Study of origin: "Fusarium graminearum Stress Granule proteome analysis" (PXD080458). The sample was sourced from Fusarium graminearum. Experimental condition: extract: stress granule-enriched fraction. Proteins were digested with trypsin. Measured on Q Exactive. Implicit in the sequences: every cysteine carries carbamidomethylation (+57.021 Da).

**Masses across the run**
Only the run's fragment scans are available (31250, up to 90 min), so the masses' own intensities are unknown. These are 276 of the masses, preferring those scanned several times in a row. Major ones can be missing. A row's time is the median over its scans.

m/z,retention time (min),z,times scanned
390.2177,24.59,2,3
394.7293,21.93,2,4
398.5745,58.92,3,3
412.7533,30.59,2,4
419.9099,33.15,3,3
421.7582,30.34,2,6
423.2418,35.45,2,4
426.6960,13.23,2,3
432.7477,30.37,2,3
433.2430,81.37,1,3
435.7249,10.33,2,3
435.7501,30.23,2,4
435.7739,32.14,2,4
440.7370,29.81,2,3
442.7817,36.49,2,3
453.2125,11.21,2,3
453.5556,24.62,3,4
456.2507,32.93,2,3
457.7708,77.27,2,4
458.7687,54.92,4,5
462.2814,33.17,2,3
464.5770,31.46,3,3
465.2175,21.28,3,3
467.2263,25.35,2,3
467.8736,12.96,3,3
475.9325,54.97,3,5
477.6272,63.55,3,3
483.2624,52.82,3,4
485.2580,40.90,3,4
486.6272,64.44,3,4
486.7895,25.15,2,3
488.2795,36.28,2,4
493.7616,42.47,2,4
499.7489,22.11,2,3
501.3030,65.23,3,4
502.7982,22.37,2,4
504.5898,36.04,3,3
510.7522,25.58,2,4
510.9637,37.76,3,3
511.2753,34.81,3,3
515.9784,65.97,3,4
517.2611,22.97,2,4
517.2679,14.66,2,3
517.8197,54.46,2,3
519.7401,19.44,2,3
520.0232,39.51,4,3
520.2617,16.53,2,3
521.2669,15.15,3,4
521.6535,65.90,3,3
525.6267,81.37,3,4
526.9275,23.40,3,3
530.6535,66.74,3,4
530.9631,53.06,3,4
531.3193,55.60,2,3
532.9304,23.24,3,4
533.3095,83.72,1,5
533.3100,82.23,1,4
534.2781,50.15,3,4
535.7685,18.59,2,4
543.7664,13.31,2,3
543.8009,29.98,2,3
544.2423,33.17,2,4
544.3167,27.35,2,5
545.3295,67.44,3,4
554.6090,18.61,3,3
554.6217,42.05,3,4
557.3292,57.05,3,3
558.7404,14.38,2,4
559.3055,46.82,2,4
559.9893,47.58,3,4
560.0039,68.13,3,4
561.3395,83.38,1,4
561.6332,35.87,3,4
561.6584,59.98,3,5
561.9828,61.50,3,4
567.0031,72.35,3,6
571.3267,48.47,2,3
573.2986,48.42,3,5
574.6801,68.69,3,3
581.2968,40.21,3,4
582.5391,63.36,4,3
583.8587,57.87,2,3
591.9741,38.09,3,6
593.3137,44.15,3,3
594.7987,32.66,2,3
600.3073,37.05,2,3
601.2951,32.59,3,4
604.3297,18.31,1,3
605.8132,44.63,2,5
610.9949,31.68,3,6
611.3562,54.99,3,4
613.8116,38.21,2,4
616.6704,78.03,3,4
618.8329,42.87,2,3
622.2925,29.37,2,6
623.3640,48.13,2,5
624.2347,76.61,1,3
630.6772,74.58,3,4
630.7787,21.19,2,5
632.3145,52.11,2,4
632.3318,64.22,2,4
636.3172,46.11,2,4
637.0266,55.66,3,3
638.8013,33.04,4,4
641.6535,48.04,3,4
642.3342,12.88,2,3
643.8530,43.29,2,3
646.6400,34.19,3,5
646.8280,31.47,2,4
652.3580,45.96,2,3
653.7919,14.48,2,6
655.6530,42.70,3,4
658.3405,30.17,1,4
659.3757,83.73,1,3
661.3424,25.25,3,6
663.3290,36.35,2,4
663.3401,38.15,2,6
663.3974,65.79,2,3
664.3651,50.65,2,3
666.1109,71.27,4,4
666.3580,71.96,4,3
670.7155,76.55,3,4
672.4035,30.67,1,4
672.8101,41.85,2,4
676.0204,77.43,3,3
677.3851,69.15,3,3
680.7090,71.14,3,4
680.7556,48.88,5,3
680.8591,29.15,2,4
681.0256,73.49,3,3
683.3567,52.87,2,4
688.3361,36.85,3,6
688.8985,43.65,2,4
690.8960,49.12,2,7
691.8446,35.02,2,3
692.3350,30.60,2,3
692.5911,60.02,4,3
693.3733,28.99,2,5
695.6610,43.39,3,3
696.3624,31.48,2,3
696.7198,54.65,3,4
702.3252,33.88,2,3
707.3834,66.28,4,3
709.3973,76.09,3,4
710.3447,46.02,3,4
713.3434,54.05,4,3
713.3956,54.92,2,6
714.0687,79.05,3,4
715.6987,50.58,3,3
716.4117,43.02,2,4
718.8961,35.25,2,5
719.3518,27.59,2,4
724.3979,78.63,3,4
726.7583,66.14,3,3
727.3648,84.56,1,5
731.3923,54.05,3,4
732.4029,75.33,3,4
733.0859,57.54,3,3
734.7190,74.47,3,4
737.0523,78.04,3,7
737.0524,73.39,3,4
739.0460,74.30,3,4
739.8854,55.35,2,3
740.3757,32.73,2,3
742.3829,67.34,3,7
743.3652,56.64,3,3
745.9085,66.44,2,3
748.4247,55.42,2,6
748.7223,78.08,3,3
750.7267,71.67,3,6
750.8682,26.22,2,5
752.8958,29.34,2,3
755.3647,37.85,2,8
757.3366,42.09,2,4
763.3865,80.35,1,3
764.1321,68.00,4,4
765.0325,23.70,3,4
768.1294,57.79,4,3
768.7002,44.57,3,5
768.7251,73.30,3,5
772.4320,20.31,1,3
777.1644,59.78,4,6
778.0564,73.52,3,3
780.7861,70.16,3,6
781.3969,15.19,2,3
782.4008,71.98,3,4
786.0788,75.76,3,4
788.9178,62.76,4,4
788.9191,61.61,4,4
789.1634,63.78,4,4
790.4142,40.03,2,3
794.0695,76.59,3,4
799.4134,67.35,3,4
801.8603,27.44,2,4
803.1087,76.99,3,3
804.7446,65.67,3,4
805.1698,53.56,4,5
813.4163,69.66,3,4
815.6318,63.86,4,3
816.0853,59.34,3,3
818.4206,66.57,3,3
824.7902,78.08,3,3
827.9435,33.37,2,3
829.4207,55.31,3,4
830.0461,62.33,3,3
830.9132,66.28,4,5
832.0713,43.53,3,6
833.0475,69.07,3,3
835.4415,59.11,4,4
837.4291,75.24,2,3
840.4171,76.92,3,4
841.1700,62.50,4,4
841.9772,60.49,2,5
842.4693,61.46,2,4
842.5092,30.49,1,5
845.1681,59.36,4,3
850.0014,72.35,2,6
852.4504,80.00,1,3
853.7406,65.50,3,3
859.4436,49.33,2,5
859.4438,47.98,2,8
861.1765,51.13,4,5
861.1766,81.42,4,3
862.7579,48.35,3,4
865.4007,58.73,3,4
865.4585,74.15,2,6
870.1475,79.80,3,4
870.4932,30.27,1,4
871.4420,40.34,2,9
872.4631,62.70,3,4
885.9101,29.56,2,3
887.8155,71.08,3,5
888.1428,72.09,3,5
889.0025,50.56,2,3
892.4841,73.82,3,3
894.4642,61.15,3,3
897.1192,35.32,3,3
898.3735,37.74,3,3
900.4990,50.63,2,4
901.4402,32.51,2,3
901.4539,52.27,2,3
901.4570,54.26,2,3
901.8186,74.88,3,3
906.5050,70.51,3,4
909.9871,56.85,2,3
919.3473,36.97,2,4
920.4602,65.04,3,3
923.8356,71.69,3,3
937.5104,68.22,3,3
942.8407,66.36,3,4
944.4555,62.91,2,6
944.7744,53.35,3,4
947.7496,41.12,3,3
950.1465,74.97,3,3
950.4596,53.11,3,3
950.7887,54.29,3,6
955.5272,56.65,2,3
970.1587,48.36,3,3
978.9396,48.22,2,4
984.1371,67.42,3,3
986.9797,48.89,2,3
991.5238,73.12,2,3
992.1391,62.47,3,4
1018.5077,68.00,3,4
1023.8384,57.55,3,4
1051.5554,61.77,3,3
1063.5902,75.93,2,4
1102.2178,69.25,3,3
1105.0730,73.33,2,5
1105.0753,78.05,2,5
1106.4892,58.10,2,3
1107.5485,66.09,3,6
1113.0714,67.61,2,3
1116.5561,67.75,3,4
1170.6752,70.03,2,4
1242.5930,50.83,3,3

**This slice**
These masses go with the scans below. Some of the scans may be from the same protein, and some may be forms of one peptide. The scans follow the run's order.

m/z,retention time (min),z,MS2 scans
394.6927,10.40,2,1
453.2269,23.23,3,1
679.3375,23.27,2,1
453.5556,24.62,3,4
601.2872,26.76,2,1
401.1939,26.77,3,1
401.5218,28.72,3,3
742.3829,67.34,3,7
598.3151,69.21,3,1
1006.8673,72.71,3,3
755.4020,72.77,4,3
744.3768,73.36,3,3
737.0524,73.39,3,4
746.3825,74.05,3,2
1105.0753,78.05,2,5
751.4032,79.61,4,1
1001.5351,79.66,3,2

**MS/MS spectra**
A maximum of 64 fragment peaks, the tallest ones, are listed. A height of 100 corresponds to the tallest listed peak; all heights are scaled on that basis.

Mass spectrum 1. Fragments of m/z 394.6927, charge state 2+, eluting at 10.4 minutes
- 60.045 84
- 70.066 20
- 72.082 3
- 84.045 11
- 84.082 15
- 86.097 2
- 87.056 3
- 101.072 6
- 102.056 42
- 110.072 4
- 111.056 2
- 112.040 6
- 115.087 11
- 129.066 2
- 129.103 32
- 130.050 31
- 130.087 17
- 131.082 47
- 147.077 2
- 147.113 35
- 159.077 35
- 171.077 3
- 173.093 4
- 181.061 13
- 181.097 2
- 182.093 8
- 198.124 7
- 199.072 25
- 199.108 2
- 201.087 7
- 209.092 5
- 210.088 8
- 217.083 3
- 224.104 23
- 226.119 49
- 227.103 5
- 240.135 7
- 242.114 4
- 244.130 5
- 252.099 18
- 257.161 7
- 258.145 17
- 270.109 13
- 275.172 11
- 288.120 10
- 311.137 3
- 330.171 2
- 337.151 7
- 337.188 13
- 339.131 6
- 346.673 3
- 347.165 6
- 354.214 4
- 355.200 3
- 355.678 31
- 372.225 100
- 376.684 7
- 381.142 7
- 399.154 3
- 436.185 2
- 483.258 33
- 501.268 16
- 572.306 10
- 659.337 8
Suggested sequence: (ac)-SSAEPQK [99%]
Matched peaks:
147.113,y1
275.172,y2
372.225,y3
501.268,y4
572.306,y5
659.337,y6
330.171,y6++
130.050,b1
217.083,b2
288.120,b3
129.103,y1-H2O
130.087,y1-NH3
257.161,y2-H2O
258.145,y2-NH3
354.214,y3-H2O
355.200,y3-NH3
483.258,y4-H2O
199.072,b2-H2O
270.109,b3-H2O
399.154,b4-H2O
102.056,a1
131.082,internal SA-CO
159.077,internal SA
173.093,internal AE-CO
198.124,internal PQ-CO
199.108,internal EP-CO
201.087,internal AE
209.092,internal EP-H2O
226.119,internal PQ
227.103,internal EP
60.045,immonium S
70.066,immonium P
84.045,immonium E-H2O
84.082,immonium K-NH3
101.072,immonium Q

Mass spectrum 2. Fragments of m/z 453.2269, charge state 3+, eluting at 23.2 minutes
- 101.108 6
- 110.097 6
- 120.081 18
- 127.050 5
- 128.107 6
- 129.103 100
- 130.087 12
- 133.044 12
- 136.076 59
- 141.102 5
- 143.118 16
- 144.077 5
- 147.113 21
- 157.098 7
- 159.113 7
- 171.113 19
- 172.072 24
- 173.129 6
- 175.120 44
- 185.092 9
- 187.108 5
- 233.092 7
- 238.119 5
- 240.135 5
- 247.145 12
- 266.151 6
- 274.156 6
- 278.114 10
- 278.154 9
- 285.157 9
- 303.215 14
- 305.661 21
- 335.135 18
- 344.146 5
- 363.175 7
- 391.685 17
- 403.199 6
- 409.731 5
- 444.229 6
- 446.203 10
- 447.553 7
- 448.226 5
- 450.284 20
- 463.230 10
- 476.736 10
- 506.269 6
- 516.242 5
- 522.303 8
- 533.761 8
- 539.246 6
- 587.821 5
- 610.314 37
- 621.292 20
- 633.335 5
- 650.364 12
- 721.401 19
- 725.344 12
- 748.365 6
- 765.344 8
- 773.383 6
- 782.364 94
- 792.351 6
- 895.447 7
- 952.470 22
Suggested sequence: KYNGIGDCFKR [99%]
Matched peaks:
175.120,y1
303.215,y2
450.284,y3
610.314,y4
305.661,y4++
725.344,y5
363.175,y5++
782.364,y6
391.685,y6++
895.447,y7
448.226,y7++
952.470,y8
476.736,y8++
533.761,y9++
463.230,b4
633.335,b6
748.365,b7
765.344,y6-NH3
274.156,b2-H2O
446.203,b4-NH3
101.108,a1
447.553,parent-NH3+++
143.118,internal GI-CO
144.077,internal NG-CO
171.113,internal GI
172.072,internal NG
278.114,internal YN
285.157,internal NGI
335.135,internal YNG
120.081,immonium F
133.044,immonium C(cam)
136.076,immonium Y

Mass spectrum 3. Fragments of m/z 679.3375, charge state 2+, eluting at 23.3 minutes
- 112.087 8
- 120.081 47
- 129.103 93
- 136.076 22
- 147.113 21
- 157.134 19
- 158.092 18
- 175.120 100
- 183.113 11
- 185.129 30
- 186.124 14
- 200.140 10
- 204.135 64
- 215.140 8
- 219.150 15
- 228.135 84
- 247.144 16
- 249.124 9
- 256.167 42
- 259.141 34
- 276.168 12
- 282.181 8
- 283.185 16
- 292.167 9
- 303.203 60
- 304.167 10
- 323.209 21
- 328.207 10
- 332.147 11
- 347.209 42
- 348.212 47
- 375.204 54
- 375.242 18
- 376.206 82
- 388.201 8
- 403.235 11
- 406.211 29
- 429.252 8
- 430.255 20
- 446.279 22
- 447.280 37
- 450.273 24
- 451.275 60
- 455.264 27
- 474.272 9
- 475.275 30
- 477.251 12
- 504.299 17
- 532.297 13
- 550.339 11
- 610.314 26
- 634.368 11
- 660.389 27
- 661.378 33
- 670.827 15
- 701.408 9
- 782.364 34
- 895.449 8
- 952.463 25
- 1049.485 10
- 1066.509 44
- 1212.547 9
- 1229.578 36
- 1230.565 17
The same neutral mass as scan 2, in a different charge state and at about the same time. Shared peaks include scan 2's y1, y4, y6, y7 and y8.
Suggested sequence: KYNGIGDCFKR [99%]
Matched peaks:
175.120,y1
610.314,y4
782.364,y6
895.449,y7
952.463,y8
1066.509,y9
1229.578,y10
292.167,b2
406.211,b3
158.092,y1-NH3
1049.485,y9-NH3
1212.547,y10-NH3
388.201,b3-H2O
670.827,parent-NH3++
228.135,internal GIG
112.087,immonium R-NH3
120.081,immonium F
136.076,immonium Y

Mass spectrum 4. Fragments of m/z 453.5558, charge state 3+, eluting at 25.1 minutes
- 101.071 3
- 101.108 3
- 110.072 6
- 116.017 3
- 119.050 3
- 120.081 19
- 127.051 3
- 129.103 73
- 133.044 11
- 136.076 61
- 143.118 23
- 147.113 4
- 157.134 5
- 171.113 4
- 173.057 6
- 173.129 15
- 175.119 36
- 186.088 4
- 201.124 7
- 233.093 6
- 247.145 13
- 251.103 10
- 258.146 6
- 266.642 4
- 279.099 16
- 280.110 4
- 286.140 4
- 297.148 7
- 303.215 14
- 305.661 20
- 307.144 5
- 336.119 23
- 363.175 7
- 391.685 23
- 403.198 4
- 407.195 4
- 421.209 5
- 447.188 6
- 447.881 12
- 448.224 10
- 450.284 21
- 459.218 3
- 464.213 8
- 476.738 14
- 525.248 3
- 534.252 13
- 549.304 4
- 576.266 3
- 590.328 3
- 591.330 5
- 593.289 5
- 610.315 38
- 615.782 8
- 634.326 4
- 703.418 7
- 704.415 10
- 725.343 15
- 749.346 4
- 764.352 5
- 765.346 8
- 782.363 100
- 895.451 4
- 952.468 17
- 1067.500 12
Relative to scan 3, the neutral mass is about 0.99 Da heavier. Recurring here: scan 3's y1, y4, y6, y7 and y8. Moved by the same mass: scan 3's b3 to 407.195, y9 to 1067.500.
Suggested sequence: KYN(deam)GIGDCFKR [99%]
Matched peaks:
175.119,y1
303.215,y2
450.284,y3
610.315,y4
305.661,y4++
725.343,y5
363.175,y5++
782.363,y6
391.685,y6++
895.451,y7
448.224,y7++
952.468,y8
476.738,y8++
1067.500,y9
534.252,y9++
615.782,y10++
407.195,b3
464.213,b4
634.326,b6
749.346,b7
593.289,y4-NH3
297.148,y4-NH3++
764.352,y6-H2O
525.248,y9-H2O++
447.188,b4-NH3
101.108,a1
447.881,parent-NH3+++
143.118,internal GI-CO
171.113,internal GI
173.057,internal N(deam)G
251.103,internal YN(deam)-CO
279.099,internal YN(deam)
286.140,internal N(deam)GI
336.119,internal YN(deam)G
120.081,immonium F
133.044,immonium C(cam)
136.076,immonium Y

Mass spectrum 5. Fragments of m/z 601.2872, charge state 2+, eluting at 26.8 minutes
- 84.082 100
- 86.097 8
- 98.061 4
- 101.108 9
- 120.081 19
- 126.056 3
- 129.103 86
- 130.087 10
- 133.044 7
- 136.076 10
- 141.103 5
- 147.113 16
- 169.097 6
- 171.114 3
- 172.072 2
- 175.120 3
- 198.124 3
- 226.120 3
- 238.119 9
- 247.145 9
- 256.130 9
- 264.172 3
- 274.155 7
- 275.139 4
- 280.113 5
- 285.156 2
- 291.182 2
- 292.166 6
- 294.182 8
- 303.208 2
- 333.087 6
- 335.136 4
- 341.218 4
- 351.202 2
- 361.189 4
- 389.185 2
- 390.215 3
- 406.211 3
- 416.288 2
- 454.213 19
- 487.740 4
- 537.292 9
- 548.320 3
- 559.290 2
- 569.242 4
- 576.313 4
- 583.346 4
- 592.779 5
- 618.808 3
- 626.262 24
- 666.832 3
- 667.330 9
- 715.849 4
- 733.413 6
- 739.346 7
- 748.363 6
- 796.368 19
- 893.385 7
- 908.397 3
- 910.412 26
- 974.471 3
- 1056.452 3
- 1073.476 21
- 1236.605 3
Relative to scan 2, this peptide measures about 156.10 Da lighter. The peaks in common include scan 2's b7. Moved by the same mass: scan 2's y2 to 147.113 (y1 here), y3 to 294.182 (y2 here), y4 to 454.213 (y3 here), y5 to 569.242 (y4 here), y6 to 626.262 (y5 here).
Suggested sequence: KYNGIGDCFK [99%]
Matched peaks:
147.113,y1
294.182,y2
454.213,y3
569.242,y4
626.262,y5
739.346,y6
796.368,y7
910.412,y8
1073.476,y9
292.166,b2
406.211,b3
576.313,b5
748.363,b7
908.397,b8
129.103,y1-H2O
130.087,y1-NH3
893.385,y8-NH3
1056.452,y9-NH3
274.155,b2-H2O
275.139,b2-NH3
389.185,b3-NH3
559.290,b5-NH3
101.108,a1
264.172,a2
548.320,a5
592.779,parent-NH3++
171.114,internal GI
172.072,internal NG
285.156,internal NGI
333.087,internal GDC
335.136,internal YNG
84.082,immonium K-NH3
86.097,immonium L/I
120.081,immonium F
133.044,immonium C(cam)
136.076,immonium Y

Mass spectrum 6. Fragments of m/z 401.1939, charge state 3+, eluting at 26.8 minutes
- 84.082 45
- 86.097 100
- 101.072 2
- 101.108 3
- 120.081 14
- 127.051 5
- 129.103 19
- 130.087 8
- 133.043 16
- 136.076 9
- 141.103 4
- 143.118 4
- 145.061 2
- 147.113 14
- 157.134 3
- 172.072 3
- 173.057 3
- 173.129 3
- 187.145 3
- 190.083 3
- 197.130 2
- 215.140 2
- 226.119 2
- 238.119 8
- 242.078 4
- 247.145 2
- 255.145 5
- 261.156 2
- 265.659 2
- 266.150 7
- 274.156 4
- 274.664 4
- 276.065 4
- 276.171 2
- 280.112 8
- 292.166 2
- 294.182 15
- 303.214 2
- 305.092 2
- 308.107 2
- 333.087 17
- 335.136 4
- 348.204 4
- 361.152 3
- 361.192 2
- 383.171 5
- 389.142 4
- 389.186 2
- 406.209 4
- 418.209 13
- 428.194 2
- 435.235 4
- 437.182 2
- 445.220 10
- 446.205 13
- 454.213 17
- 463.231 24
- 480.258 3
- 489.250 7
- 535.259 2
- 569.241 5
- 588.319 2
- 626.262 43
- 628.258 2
Same neutral mass as scan 5, in a different charge state and at about the same time. Recurring here: scan 5's b2, b3, y1, y2, y3, y4 and y5.
Suggested sequence: KYNGIGDCFK [99%]
Matched peaks:
147.113,y1
294.182,y2
454.213,y3
569.241,y4
626.262,y5
292.166,b2
406.209,b3
463.231,b4
129.103,y1-H2O
130.087,y1-NH3
276.171,y2-H2O
437.182,y3-NH3
274.156,b2-H2O
389.186,b3-NH3
445.220,b4-H2O
446.205,b4-NH3
101.108,a1
435.235,a4
145.061,internal GD-CO
172.072,internal NG
173.057,internal GD
276.065,internal DC
280.112,internal CF-CO
308.107,internal CF
333.087,internal GDC
335.136,internal YNG
84.082,immonium K-NH3
86.097,immonium L/I
120.081,immonium F
133.043,immonium C(cam)
136.076,immonium Y

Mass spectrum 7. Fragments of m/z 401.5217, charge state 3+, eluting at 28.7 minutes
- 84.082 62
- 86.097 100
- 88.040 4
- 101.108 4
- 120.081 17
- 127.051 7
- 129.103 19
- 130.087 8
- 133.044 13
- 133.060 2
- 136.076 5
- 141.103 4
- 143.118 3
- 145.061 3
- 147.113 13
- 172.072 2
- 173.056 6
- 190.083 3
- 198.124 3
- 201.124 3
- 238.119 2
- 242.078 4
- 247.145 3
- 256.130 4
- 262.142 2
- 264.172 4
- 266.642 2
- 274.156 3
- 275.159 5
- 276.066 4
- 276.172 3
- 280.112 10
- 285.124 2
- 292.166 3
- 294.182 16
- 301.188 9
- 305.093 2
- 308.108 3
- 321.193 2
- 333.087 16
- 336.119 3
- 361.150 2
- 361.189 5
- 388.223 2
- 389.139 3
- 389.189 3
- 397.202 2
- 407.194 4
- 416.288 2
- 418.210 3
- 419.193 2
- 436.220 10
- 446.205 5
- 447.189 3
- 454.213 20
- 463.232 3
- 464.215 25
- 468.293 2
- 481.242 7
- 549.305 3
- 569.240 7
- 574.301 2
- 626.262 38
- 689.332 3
Relative to scan 6, this peptide measures about 0.98 Da heavier. Recurring here: that scan's b2, y1, y2, y3, y4 and y5. Moved by the same mass: that scan's b3 to 407.194, b4 to 464.215.
Suggested sequence: KYN(deam)GIGDCFK [99%]
Matched peaks:
147.113,y1
294.182,y2
454.213,y3
569.240,y4
285.124,y4++
626.262,y5
292.166,b2
407.194,b3
464.215,b4
129.103,y1-H2O
130.087,y1-NH3
276.172,y2-H2O
274.156,b2-H2O
446.205,b4-H2O
447.189,b4-NH3
101.108,a1
264.172,a2
436.220,a4
145.061,internal N(deam)G-CO
173.056,internal N(deam)G
276.066,internal DC
280.112,internal CF-CO
308.108,internal CF
333.087,internal GDC
336.119,internal YN(deam)G
84.082,immonium K-NH3
86.097,immonium L/I
88.040,immonium D
120.081,immonium F
133.044,immonium C(cam)
136.076,immonium Y

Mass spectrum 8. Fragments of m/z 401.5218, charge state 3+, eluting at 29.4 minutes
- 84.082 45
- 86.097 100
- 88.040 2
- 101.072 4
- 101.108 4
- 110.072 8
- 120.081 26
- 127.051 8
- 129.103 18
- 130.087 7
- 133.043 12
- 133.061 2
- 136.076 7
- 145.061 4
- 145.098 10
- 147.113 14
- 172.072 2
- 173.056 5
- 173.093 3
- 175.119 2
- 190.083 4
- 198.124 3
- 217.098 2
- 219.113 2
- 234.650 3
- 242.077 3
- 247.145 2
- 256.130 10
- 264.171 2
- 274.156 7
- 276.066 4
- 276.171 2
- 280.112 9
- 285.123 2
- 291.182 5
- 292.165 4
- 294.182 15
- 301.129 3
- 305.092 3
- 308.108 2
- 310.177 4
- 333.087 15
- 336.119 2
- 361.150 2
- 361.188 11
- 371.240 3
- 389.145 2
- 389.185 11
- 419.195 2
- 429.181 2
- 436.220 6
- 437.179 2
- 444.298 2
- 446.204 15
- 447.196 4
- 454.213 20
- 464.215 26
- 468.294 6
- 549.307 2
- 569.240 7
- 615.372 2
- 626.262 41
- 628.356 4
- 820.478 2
Same precursor as scan 7. Shared peaks include scan 7's b2, b4, y1, y2, y3, y4, y4++ and y5.
Suggested sequence: KYN(deam)GIGDCFK [95%]
Matched peaks:
147.113,y1
294.182,y2
454.213,y3
569.240,y4
285.123,y4++
626.262,y5
292.165,b2
464.215,b4
129.103,y1-H2O
130.087,y1-NH3
276.171,y2-H2O
274.156,b2-H2O
389.185,b3-H2O
446.204,b4-H2O
101.108,a1
264.171,a2
436.220,a4
145.061,internal N(deam)G-CO
173.056,internal N(deam)G
276.066,internal DC
280.112,internal CF-CO
308.108,internal CF
333.087,internal GDC
336.119,internal YN(deam)G
84.082,immonium K-NH3
86.097,immonium L/I
88.040,immonium D
120.081,immonium F
133.043,immonium C(cam)
136.076,immonium Y

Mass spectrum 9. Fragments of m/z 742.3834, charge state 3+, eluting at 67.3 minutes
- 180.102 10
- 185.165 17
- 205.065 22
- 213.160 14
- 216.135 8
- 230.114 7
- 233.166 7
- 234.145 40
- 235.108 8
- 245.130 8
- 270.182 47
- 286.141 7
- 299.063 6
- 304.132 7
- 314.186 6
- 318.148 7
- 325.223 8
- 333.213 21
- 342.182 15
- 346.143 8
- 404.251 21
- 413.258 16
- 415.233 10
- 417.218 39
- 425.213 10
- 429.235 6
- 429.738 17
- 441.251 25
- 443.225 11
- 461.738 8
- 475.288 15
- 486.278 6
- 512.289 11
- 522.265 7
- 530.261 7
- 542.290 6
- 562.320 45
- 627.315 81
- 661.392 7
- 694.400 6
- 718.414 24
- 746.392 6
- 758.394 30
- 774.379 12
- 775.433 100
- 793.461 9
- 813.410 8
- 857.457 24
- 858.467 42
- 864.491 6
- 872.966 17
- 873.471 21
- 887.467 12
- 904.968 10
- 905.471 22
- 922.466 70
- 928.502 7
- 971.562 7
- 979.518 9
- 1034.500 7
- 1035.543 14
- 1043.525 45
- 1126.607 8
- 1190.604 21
Suggested sequence: VLGM(ox)PPFVADFLM(ox)GGVSAAVSK [99%]
Matched peaks:
234.145,y2
333.213,y3
404.251,y4
475.288,y5
562.320,y6
661.392,y7
718.414,y8
775.433,y9
922.466,y10
461.738,y10++
1035.543,y11
904.968,y18++
213.160,b2
270.182,b3
417.218,b4
758.394,b7
857.457,b8
928.502,b9
1043.525,b10
1190.604,b11
216.135,y2-H2O
858.467,y10-CH4SO
429.738,y10-CH4SO++
872.966,y18-CH4SO++
793.461,b8-CH4SO
185.165,a2
205.065,internal GM(ox)
230.114,internal SAA
245.130,internal PF
286.141,internal VAD
318.148,internal LGM(ox)
342.182,internal PPF
415.233,internal PFVA
441.251,internal PPFV
512.289,internal PPFVA
530.261,internal PFVAD
627.315,internal PPFVAD
873.471,y18-CH4SO++ 13C
905.471,y18++ 13C

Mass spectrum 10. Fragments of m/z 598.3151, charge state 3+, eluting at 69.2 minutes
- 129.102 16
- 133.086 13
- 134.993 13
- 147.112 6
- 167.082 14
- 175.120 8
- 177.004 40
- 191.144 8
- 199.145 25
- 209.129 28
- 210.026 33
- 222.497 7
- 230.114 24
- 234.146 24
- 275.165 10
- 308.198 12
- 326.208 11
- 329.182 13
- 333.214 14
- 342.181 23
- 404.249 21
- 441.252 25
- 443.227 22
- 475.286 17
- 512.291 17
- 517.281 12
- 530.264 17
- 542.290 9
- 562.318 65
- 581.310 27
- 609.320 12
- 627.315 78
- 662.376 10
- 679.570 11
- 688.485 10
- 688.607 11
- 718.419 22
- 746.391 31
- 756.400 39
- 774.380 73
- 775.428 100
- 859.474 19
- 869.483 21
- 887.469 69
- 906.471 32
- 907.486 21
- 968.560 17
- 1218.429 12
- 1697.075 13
Against scan 9, this peptide measures about 432.20 Da lighter. The peaks in common include scan 9's y2, y3, y4, y5, y6, y8 and y9.
Suggested sequence: PPFVADFLMGGVSAAVSK [99%]
Matched peaks:
147.112,y1
234.146,y2
333.214,y3
404.249,y4
475.286,y5
562.318,y6
718.419,y8
775.428,y9
906.471,y10
342.181,b3
441.252,b4
512.291,b5
627.315,b6
774.380,b7
887.469,b8
129.102,y1-H2O
746.391,a7
859.474,a8
230.114,internal SAA
329.182,internal VSAA
530.264,internal PFVAD

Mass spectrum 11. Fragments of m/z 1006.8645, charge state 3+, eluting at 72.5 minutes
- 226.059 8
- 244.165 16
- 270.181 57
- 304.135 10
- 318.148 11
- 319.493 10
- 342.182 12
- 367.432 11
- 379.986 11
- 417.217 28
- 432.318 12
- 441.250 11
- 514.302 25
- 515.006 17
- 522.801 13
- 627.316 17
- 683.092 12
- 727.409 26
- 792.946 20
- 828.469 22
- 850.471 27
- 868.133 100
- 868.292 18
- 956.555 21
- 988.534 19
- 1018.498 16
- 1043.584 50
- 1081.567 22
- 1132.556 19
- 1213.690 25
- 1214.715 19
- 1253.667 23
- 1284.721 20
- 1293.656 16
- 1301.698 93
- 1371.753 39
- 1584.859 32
Suggested sequence: VLGM(ox)PPFVADFLMGGVSAAVSKTAAAPIER [90%]
Matched peaks:
514.302,y4
727.409,y7
828.469,y8
956.555,y9
1043.584,y10
1213.690,y12
1284.721,y13
1371.753,y14
1584.859,y17
792.946,y17++
988.534,y20++
1081.567,y22++
270.181,b3
417.217,b4
1301.698,b27++
318.148,internal LGM(ox)
342.182,internal PPF
441.250,internal PPFV
627.316,internal PPFVAD

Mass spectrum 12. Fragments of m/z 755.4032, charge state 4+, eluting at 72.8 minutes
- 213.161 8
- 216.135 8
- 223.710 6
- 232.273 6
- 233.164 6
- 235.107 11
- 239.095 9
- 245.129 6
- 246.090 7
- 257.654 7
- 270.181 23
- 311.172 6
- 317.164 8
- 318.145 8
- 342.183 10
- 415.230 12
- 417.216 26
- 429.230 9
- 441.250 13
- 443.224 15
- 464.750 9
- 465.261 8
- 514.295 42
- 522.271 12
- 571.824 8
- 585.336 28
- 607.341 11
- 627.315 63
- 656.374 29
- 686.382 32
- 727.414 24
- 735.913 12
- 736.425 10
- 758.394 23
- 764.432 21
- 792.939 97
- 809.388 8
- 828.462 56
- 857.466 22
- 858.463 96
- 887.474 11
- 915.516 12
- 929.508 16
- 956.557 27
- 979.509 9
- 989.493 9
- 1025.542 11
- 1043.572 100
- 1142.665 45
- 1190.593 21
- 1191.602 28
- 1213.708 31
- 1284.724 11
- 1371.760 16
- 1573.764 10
Same neutral mass as scan 11, at another charge and at about the same time. Recurring here: that scan's y7, y8, y9, y10, y12, y13, y14 and y17++.
Suggested sequence: VLGM(ox)PPFVADFLMGGVSAAVSKTAAAPIER [99%]
Matched peaks:
514.295,y4
257.654,y4++
585.336,y5
656.374,y6
727.414,y7
828.462,y8
956.557,y9
1043.572,y10
1142.665,y11
571.824,y11++
1213.708,y12
607.341,y12++
1284.724,y13
1371.760,y14
686.382,y14++
735.913,y15++
764.432,y16++
792.939,y17++
858.463,y18++
213.161,b2
270.181,b3
417.216,b4
758.394,b7
857.466,b8
1190.593,b11
216.135,internal SK
245.129,internal PF
246.090,internal MGG
311.172,internal AAAP
342.183,internal PPF
441.250,internal PPFV
627.315,internal PPFVAD
1191.602,b11 13C

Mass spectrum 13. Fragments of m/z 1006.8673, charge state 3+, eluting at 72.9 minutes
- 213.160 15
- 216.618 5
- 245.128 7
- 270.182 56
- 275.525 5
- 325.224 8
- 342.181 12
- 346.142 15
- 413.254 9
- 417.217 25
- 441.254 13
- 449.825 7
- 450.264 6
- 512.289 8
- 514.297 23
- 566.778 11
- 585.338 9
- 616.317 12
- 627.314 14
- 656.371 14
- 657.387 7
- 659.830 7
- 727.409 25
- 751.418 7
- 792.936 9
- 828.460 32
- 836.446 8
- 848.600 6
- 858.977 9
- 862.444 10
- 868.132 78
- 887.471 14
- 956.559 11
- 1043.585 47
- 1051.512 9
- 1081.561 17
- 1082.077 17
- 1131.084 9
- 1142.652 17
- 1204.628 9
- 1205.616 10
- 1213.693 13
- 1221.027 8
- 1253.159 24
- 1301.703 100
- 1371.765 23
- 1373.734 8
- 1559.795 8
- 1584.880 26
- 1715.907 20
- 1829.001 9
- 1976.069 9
Same neutral mass as scan 12, in a different charge state and at about the same time. Shared peaks include scan 12's y7, y8, y9, y10, y11, y12, y14 and y17++.
Suggested sequence: VLGM(ox)PPFVADFLMGGVSAAVSKTAAAPIER [99%]
Matched peaks:
514.297,y4
585.338,y5
656.371,y6
727.409,y7
828.460,y8
956.559,y9
1043.585,y10
1142.652,y11
1213.693,y12
1371.765,y14
1584.880,y17
792.936,y17++
1715.907,y18
1829.001,y19
1976.069,y20
1081.561,y22++
1131.084,y23++
1204.628,y24++
1301.703,y26++
213.160,b2
270.182,b3
417.217,b4
1253.159,b26++
245.128,internal PF
342.181,internal PPF
512.289,internal PPFVA
627.314,internal PPFVAD

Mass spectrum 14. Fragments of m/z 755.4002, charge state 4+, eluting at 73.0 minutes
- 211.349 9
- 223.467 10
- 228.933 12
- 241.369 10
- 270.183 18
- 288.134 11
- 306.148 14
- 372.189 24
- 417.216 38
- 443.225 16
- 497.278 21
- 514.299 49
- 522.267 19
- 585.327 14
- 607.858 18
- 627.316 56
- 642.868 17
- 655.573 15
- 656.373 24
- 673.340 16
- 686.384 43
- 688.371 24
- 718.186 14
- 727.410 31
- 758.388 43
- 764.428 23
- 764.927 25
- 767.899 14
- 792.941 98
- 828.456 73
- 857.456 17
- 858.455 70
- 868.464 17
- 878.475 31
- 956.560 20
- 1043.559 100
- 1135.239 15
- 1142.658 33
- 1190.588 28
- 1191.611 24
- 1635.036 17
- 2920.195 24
Same neutral mass as scan 11, at another charge and at about the same time. The peaks in common include scan 11's b3, b4, y4, y7, y8, y9 and y17++.
Suggested sequence: VLGM(ox)PPFVADFLMGGVSAAVSKTAAAPIER [99%]
Matched peaks:
514.299,y4
585.327,y5
656.373,y6
727.410,y7
828.456,y8
956.560,y9
1142.658,y11
642.868,y13++
686.384,y14++
764.428,y16++
792.941,y17++
858.455,y18++
270.183,b3
417.216,b4
758.388,b7
857.456,b8
1190.588,b11
497.278,y4-NH3
627.316,internal PPFVAD
764.927,y16++ 13C

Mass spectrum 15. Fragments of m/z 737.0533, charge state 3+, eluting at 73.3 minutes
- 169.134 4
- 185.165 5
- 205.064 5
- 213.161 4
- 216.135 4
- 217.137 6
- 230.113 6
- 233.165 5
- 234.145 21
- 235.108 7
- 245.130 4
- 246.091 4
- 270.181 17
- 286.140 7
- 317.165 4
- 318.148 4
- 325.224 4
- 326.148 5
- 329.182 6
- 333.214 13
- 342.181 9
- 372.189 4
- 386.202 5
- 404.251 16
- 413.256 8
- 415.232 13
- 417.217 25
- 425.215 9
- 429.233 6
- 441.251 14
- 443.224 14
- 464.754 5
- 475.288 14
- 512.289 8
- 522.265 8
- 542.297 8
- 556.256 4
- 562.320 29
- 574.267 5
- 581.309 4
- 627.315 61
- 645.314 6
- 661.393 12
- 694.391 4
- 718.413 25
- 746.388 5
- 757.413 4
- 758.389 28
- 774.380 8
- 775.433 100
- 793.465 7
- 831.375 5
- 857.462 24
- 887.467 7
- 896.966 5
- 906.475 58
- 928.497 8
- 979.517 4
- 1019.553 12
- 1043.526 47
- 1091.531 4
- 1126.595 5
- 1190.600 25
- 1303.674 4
Against scan 9, this peptide measures about 15.99 Da lighter. The peaks in common include scan 9's y2, y3, y4, y5, y6, y7, y8 and y9. Shifted by that mass, divided by the ion's charge: that scan's y10 to 906.475, y11 to 1019.553, y18++ to 896.966.
Suggested sequence: VLGM(ox)PPFVADFLMGGVSAAVSK [99%]
Matched peaks:
234.145,y2
333.214,y3
404.251,y4
475.288,y5
562.320,y6
661.393,y7
718.413,y8
775.433,y9
906.475,y10
1019.553,y11
896.966,y18++
213.161,b2
270.181,b3
417.217,b4
758.389,b7
857.462,b8
928.497,b9
1043.526,b10
1190.600,b11
1303.674,b12
216.135,y2-H2O
757.413,y9-H2O
694.391,b7-CH4SO
793.465,b8-CH4SO
1126.595,b11-CH4SO
185.165,a2
205.064,internal GM(ox)
230.113,internal SAA
245.130,internal PF
246.091,internal MGG
286.140,internal VAD
318.148,internal LGM(ox)
329.182,internal VSAA
342.181,internal PPF
415.232,internal PFVA
441.251,internal PPFV
512.289,internal PPFVA
627.315,internal PPFVAD

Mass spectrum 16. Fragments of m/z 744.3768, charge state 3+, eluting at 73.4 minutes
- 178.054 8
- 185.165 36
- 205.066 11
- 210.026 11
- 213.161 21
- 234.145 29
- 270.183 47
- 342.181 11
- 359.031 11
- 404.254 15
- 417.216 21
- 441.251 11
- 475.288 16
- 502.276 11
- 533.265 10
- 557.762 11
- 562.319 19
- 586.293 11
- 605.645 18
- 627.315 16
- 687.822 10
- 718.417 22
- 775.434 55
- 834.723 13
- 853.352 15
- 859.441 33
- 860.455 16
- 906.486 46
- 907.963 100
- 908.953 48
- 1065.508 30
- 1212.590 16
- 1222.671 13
Against scan 9, the neutral mass is about 5.98 Da heavier. Shared peaks include that scan's b3, b4, y2, y4, y5, y6, y8 and y9. Shifted by that mass, divided by the ion's charge: scan 9's y18++ to 907.963.
Suggested sequence: VLGM(ox)PPFVADFLMGGVSAAVSK and a sodium ion in place of a proton (+21.982 Da), position not fixed by the fragments [90%]
Matched peaks:
234.145,y2
404.254,y4
475.288,y5
562.319,y6
718.417,y8
775.434,y9
906.486,y10
859.441,y17++
907.963,y18++
213.161,b2
270.183,b3
417.216,b4
1065.508,b10
1212.590,b11
185.165,a2
205.066,internal GM(ox)
342.181,internal PPF
441.251,internal PPFV

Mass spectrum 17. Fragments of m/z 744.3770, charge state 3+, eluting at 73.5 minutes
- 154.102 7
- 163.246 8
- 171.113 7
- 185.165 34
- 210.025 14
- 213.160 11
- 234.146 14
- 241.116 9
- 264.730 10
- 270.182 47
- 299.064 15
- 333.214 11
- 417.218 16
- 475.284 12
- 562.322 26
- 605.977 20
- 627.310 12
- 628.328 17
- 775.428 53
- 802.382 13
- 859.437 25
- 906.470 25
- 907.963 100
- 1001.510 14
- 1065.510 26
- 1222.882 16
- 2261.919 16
The same precursor as scan 16 and at about the same time. Recurring here: that scan's b10, y2, y5, y6, y9, y10, y17++ and y18++.
Suggested sequence: VLGM(ox)PPFVADFLMGGVSAAVSK with a sodium ion in place of a proton (+21.982 Da) (unlocalised) [90%]
Matched peaks:
234.146,y2
333.214,y3
475.284,y5
562.322,y6
775.428,y9
906.470,y10
859.437,y17++
907.963,y18++
213.160,b2
270.182,b3
417.218,b4
1065.510,b10
1001.510,b10-CH4SO
185.165,a2
171.113,internal LG

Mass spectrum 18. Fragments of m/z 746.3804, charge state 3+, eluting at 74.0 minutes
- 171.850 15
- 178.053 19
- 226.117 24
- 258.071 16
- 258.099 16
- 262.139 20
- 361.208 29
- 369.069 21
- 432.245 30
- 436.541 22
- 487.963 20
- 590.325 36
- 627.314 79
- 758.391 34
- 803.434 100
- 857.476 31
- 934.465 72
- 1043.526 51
Suggested sequence: VLGM(ox)PPFVADFLMGGVSAAVS(fo)K [35%]
Matched peaks:
262.139,y2
361.208,y3
432.245,y4
590.325,y6
803.434,y9
934.465,y10
758.391,b7
1043.526,b10
627.314,internal PPFVAD

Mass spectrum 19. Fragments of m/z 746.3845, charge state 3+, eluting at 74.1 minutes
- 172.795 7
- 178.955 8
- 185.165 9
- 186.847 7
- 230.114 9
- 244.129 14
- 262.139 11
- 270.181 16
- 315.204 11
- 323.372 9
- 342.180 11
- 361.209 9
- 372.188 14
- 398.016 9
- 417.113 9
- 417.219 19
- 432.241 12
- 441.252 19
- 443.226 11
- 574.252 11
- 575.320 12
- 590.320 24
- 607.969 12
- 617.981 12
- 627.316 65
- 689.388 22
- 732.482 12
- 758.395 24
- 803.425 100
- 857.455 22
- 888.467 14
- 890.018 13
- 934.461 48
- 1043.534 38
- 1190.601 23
Relative to scan 9, the neutral mass is about 12.00 Da heavier. The peaks in common include that scan's b3, b4, b7, b8, b10 and b11. Moved by the same mass: that scan's y10 to 934.461.
Suggested sequence: VLGM(ox)PPFVADFLMGGVSAAVS(fo)K [90%]
Matched peaks:
262.139,y2
361.209,y3
432.241,y4
590.320,y6
689.388,y7
803.425,y9
934.461,y10
270.181,b3
417.219,b4
758.395,b7
857.455,b8
1043.534,b10
1190.601,b11
244.129,y2-H2O
185.165,a2
230.114,internal SAA
342.180,internal PPF
441.252,internal PPFV
627.316,internal PPFVAD

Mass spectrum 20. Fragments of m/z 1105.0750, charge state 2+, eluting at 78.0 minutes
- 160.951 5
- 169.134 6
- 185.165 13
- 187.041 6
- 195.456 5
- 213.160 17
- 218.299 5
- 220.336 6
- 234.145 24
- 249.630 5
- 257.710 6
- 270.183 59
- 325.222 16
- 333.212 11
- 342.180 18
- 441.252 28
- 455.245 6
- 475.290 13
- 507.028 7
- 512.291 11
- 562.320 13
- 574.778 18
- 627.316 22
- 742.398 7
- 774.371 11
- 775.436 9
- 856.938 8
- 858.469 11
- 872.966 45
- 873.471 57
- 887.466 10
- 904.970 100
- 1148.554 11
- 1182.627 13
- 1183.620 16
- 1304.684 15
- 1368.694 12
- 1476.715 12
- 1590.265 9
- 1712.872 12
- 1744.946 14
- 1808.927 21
Same neutral mass as scan 15, at another charge, but 5 min later. A modification may sit on another residue here, which would move the fragments between the two sites. Recurring here: scan 15's b2, b3, y2, y3, y5, y6 and y9.
Suggested sequence: VLGMPPFVADFLM(ox)GGVSAAVSK [99%]
Matched peaks:
234.145,y2
333.212,y3
475.290,y5
562.320,y6
775.436,y9
1182.627,y12
1368.694,y14
1808.927,y18
904.970,y18++
213.160,b2
270.183,b3
742.398,b7
858.469,y10-CH4SO
1304.684,y14-CH4SO
872.966,y18-CH4SO++
185.165,a2
342.180,internal PPF
441.252,internal PPFV
512.291,internal PPFVA
627.316,internal PPFVAD
873.471,y18-CH4SO++ 13C

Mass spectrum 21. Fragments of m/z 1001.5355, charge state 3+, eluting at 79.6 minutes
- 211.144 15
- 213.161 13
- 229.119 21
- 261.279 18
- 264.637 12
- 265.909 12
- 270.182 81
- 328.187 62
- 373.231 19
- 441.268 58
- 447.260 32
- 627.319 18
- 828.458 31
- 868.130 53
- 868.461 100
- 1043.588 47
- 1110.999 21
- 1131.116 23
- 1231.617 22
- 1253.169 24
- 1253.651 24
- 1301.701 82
Against scan 11, this peptide measures about 15.99 Da lighter. The peaks in common include that scan's b3, y8 and y10.
Suggested sequence: VLGMPPFVADFLMGGVSAAVSKTAAAPIER [60%]
Matched peaks:
828.458,y8
1043.588,y10
1131.116,y23++
1253.169,y25++
1301.701,y26++
213.161,b2
270.182,b3
627.319,internal PPFVAD

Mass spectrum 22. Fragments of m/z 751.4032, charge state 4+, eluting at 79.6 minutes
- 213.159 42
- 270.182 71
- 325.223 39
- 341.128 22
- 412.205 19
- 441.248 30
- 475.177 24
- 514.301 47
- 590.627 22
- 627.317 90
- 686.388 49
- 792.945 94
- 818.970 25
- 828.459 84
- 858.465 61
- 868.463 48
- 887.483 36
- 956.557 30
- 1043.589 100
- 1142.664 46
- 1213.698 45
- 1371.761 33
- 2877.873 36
Against scan 11, the neutral mass is about 15.99 Da lighter. Shared peaks include scan 11's b3, y4, y8, y9, y10, y12, y14 and y17++.
Suggested sequence: VLGMPPFVADFLMGGVSAAVSKTAAAPIER [90%]
Matched peaks:
514.301,y4
828.459,y8
956.557,y9
1043.589,y10
1142.664,y11
1213.698,y12
1371.761,y14
686.388,y14++
792.945,y17++
858.465,y18++
213.159,b2
270.182,b3
627.317,internal PPFVAD

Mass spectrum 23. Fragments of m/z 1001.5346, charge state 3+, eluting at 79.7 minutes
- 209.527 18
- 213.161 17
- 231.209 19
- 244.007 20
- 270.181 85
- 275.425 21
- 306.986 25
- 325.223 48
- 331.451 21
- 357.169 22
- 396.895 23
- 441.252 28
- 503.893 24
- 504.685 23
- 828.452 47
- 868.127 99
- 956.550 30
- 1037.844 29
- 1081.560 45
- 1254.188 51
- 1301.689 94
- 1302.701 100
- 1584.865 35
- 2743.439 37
The same neutral mass as scan 22, at another charge and at about the same time. The peaks in common include scan 22's b2, b3, y8 and y9.
Suggested sequence: VLGMPPFVADFLMGGVSAAVSKTAAAPIER [60%]
Matched peaks:
828.452,y8
956.550,y9
1584.865,y17
1081.560,y22++
1301.689,y26++
213.161,b2
270.181,b3
441.252,internal PPFV

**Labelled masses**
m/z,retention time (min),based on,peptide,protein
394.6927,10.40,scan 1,(ac)-SSAEPQK,ADP/ATP translocase (A0A2H3FKN8)
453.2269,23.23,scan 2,KYNGIGDCFKR,ADP/ATP translocase (A0A2H3FKN8)
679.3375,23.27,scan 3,KYNGIGDCFKR,ADP/ATP translocase (A0A2H3FKN8)
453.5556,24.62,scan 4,KYN(deam)GIGDCFKR,ADP/ATP translocase (A0A2H3FKN8)
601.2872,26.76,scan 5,KYNGIGDCFK,ADP/ATP translocase (A0A2H3FKN8)
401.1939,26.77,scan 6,KYNGIGDCFK,ADP/ATP translocase (A0A2H3FKN8)
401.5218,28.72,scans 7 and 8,KYN(deam)GIGDCFK,ADP/ATP translocase (A0A2H3FKN8)
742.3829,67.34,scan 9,VLGM(ox)PPFVADFLM(ox)GGVSAAVSK,ADP/ATP translocase (A0A2H3FKN8)
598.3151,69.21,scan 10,PPFVADFLMGGVSAAVSK,ADP/ATP translocase (A0A2H3FKN8)
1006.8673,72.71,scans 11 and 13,VLGM(ox)PPFVADFLMGGVSAAVSKTAAAPIER,ADP/ATP translocase (A0A2H3FKN8)
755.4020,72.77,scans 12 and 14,VLGM(ox)PPFVADFLMGGVSAAVSKTAAAPIER,ADP/ATP translocase (A0A2H3FKN8)
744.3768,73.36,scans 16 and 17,VLGM(ox)PPFVADFLMGGVSAAVSK with a sodium ion in place of a proton (+21.982 Da) (unlocalised),ADP/ATP translocase (A0A2H3FKN8)
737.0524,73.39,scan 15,VLGM(ox)PPFVADFLMGGVSAAVSK,ADP/ATP translocase (A0A2H3FKN8)
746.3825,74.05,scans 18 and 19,VLGM(ox)PPFVADFLMGGVSAAVS(fo)K,ADP/ATP translocase (A0A2H3FKN8)
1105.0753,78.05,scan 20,VLGMPPFVADFLM(ox)GGVSAAVSK,ADP/ATP translocase (A0A2H3FKN8)
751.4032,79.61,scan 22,VLGMPPFVADFLMGGVSAAVSKTAAAPIER,ADP/ATP translocase (A0A2H3FKN8)
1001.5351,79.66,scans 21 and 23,VLGMPPFVADFLMGGVSAAVSKTAAAPIER (uncertain),"ADP/ATP translocase (A0A2H3FKN8), if the peptide is right"

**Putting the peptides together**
- Scans 1, 2, 3, 4, 5, 6, 7, 8, 9, 10, 11, 12, 13, 14, 15, 16, 17, 19, 20 and 22: 6 peptides of ADP/ATP translocase (FUG_LOCUS355984, A0A2H3FKN8, Gibberella zeae). These scans cover residues 2-38 and 58-68 of its 311 residues. Scans 18, 21 and 23 may belong here too.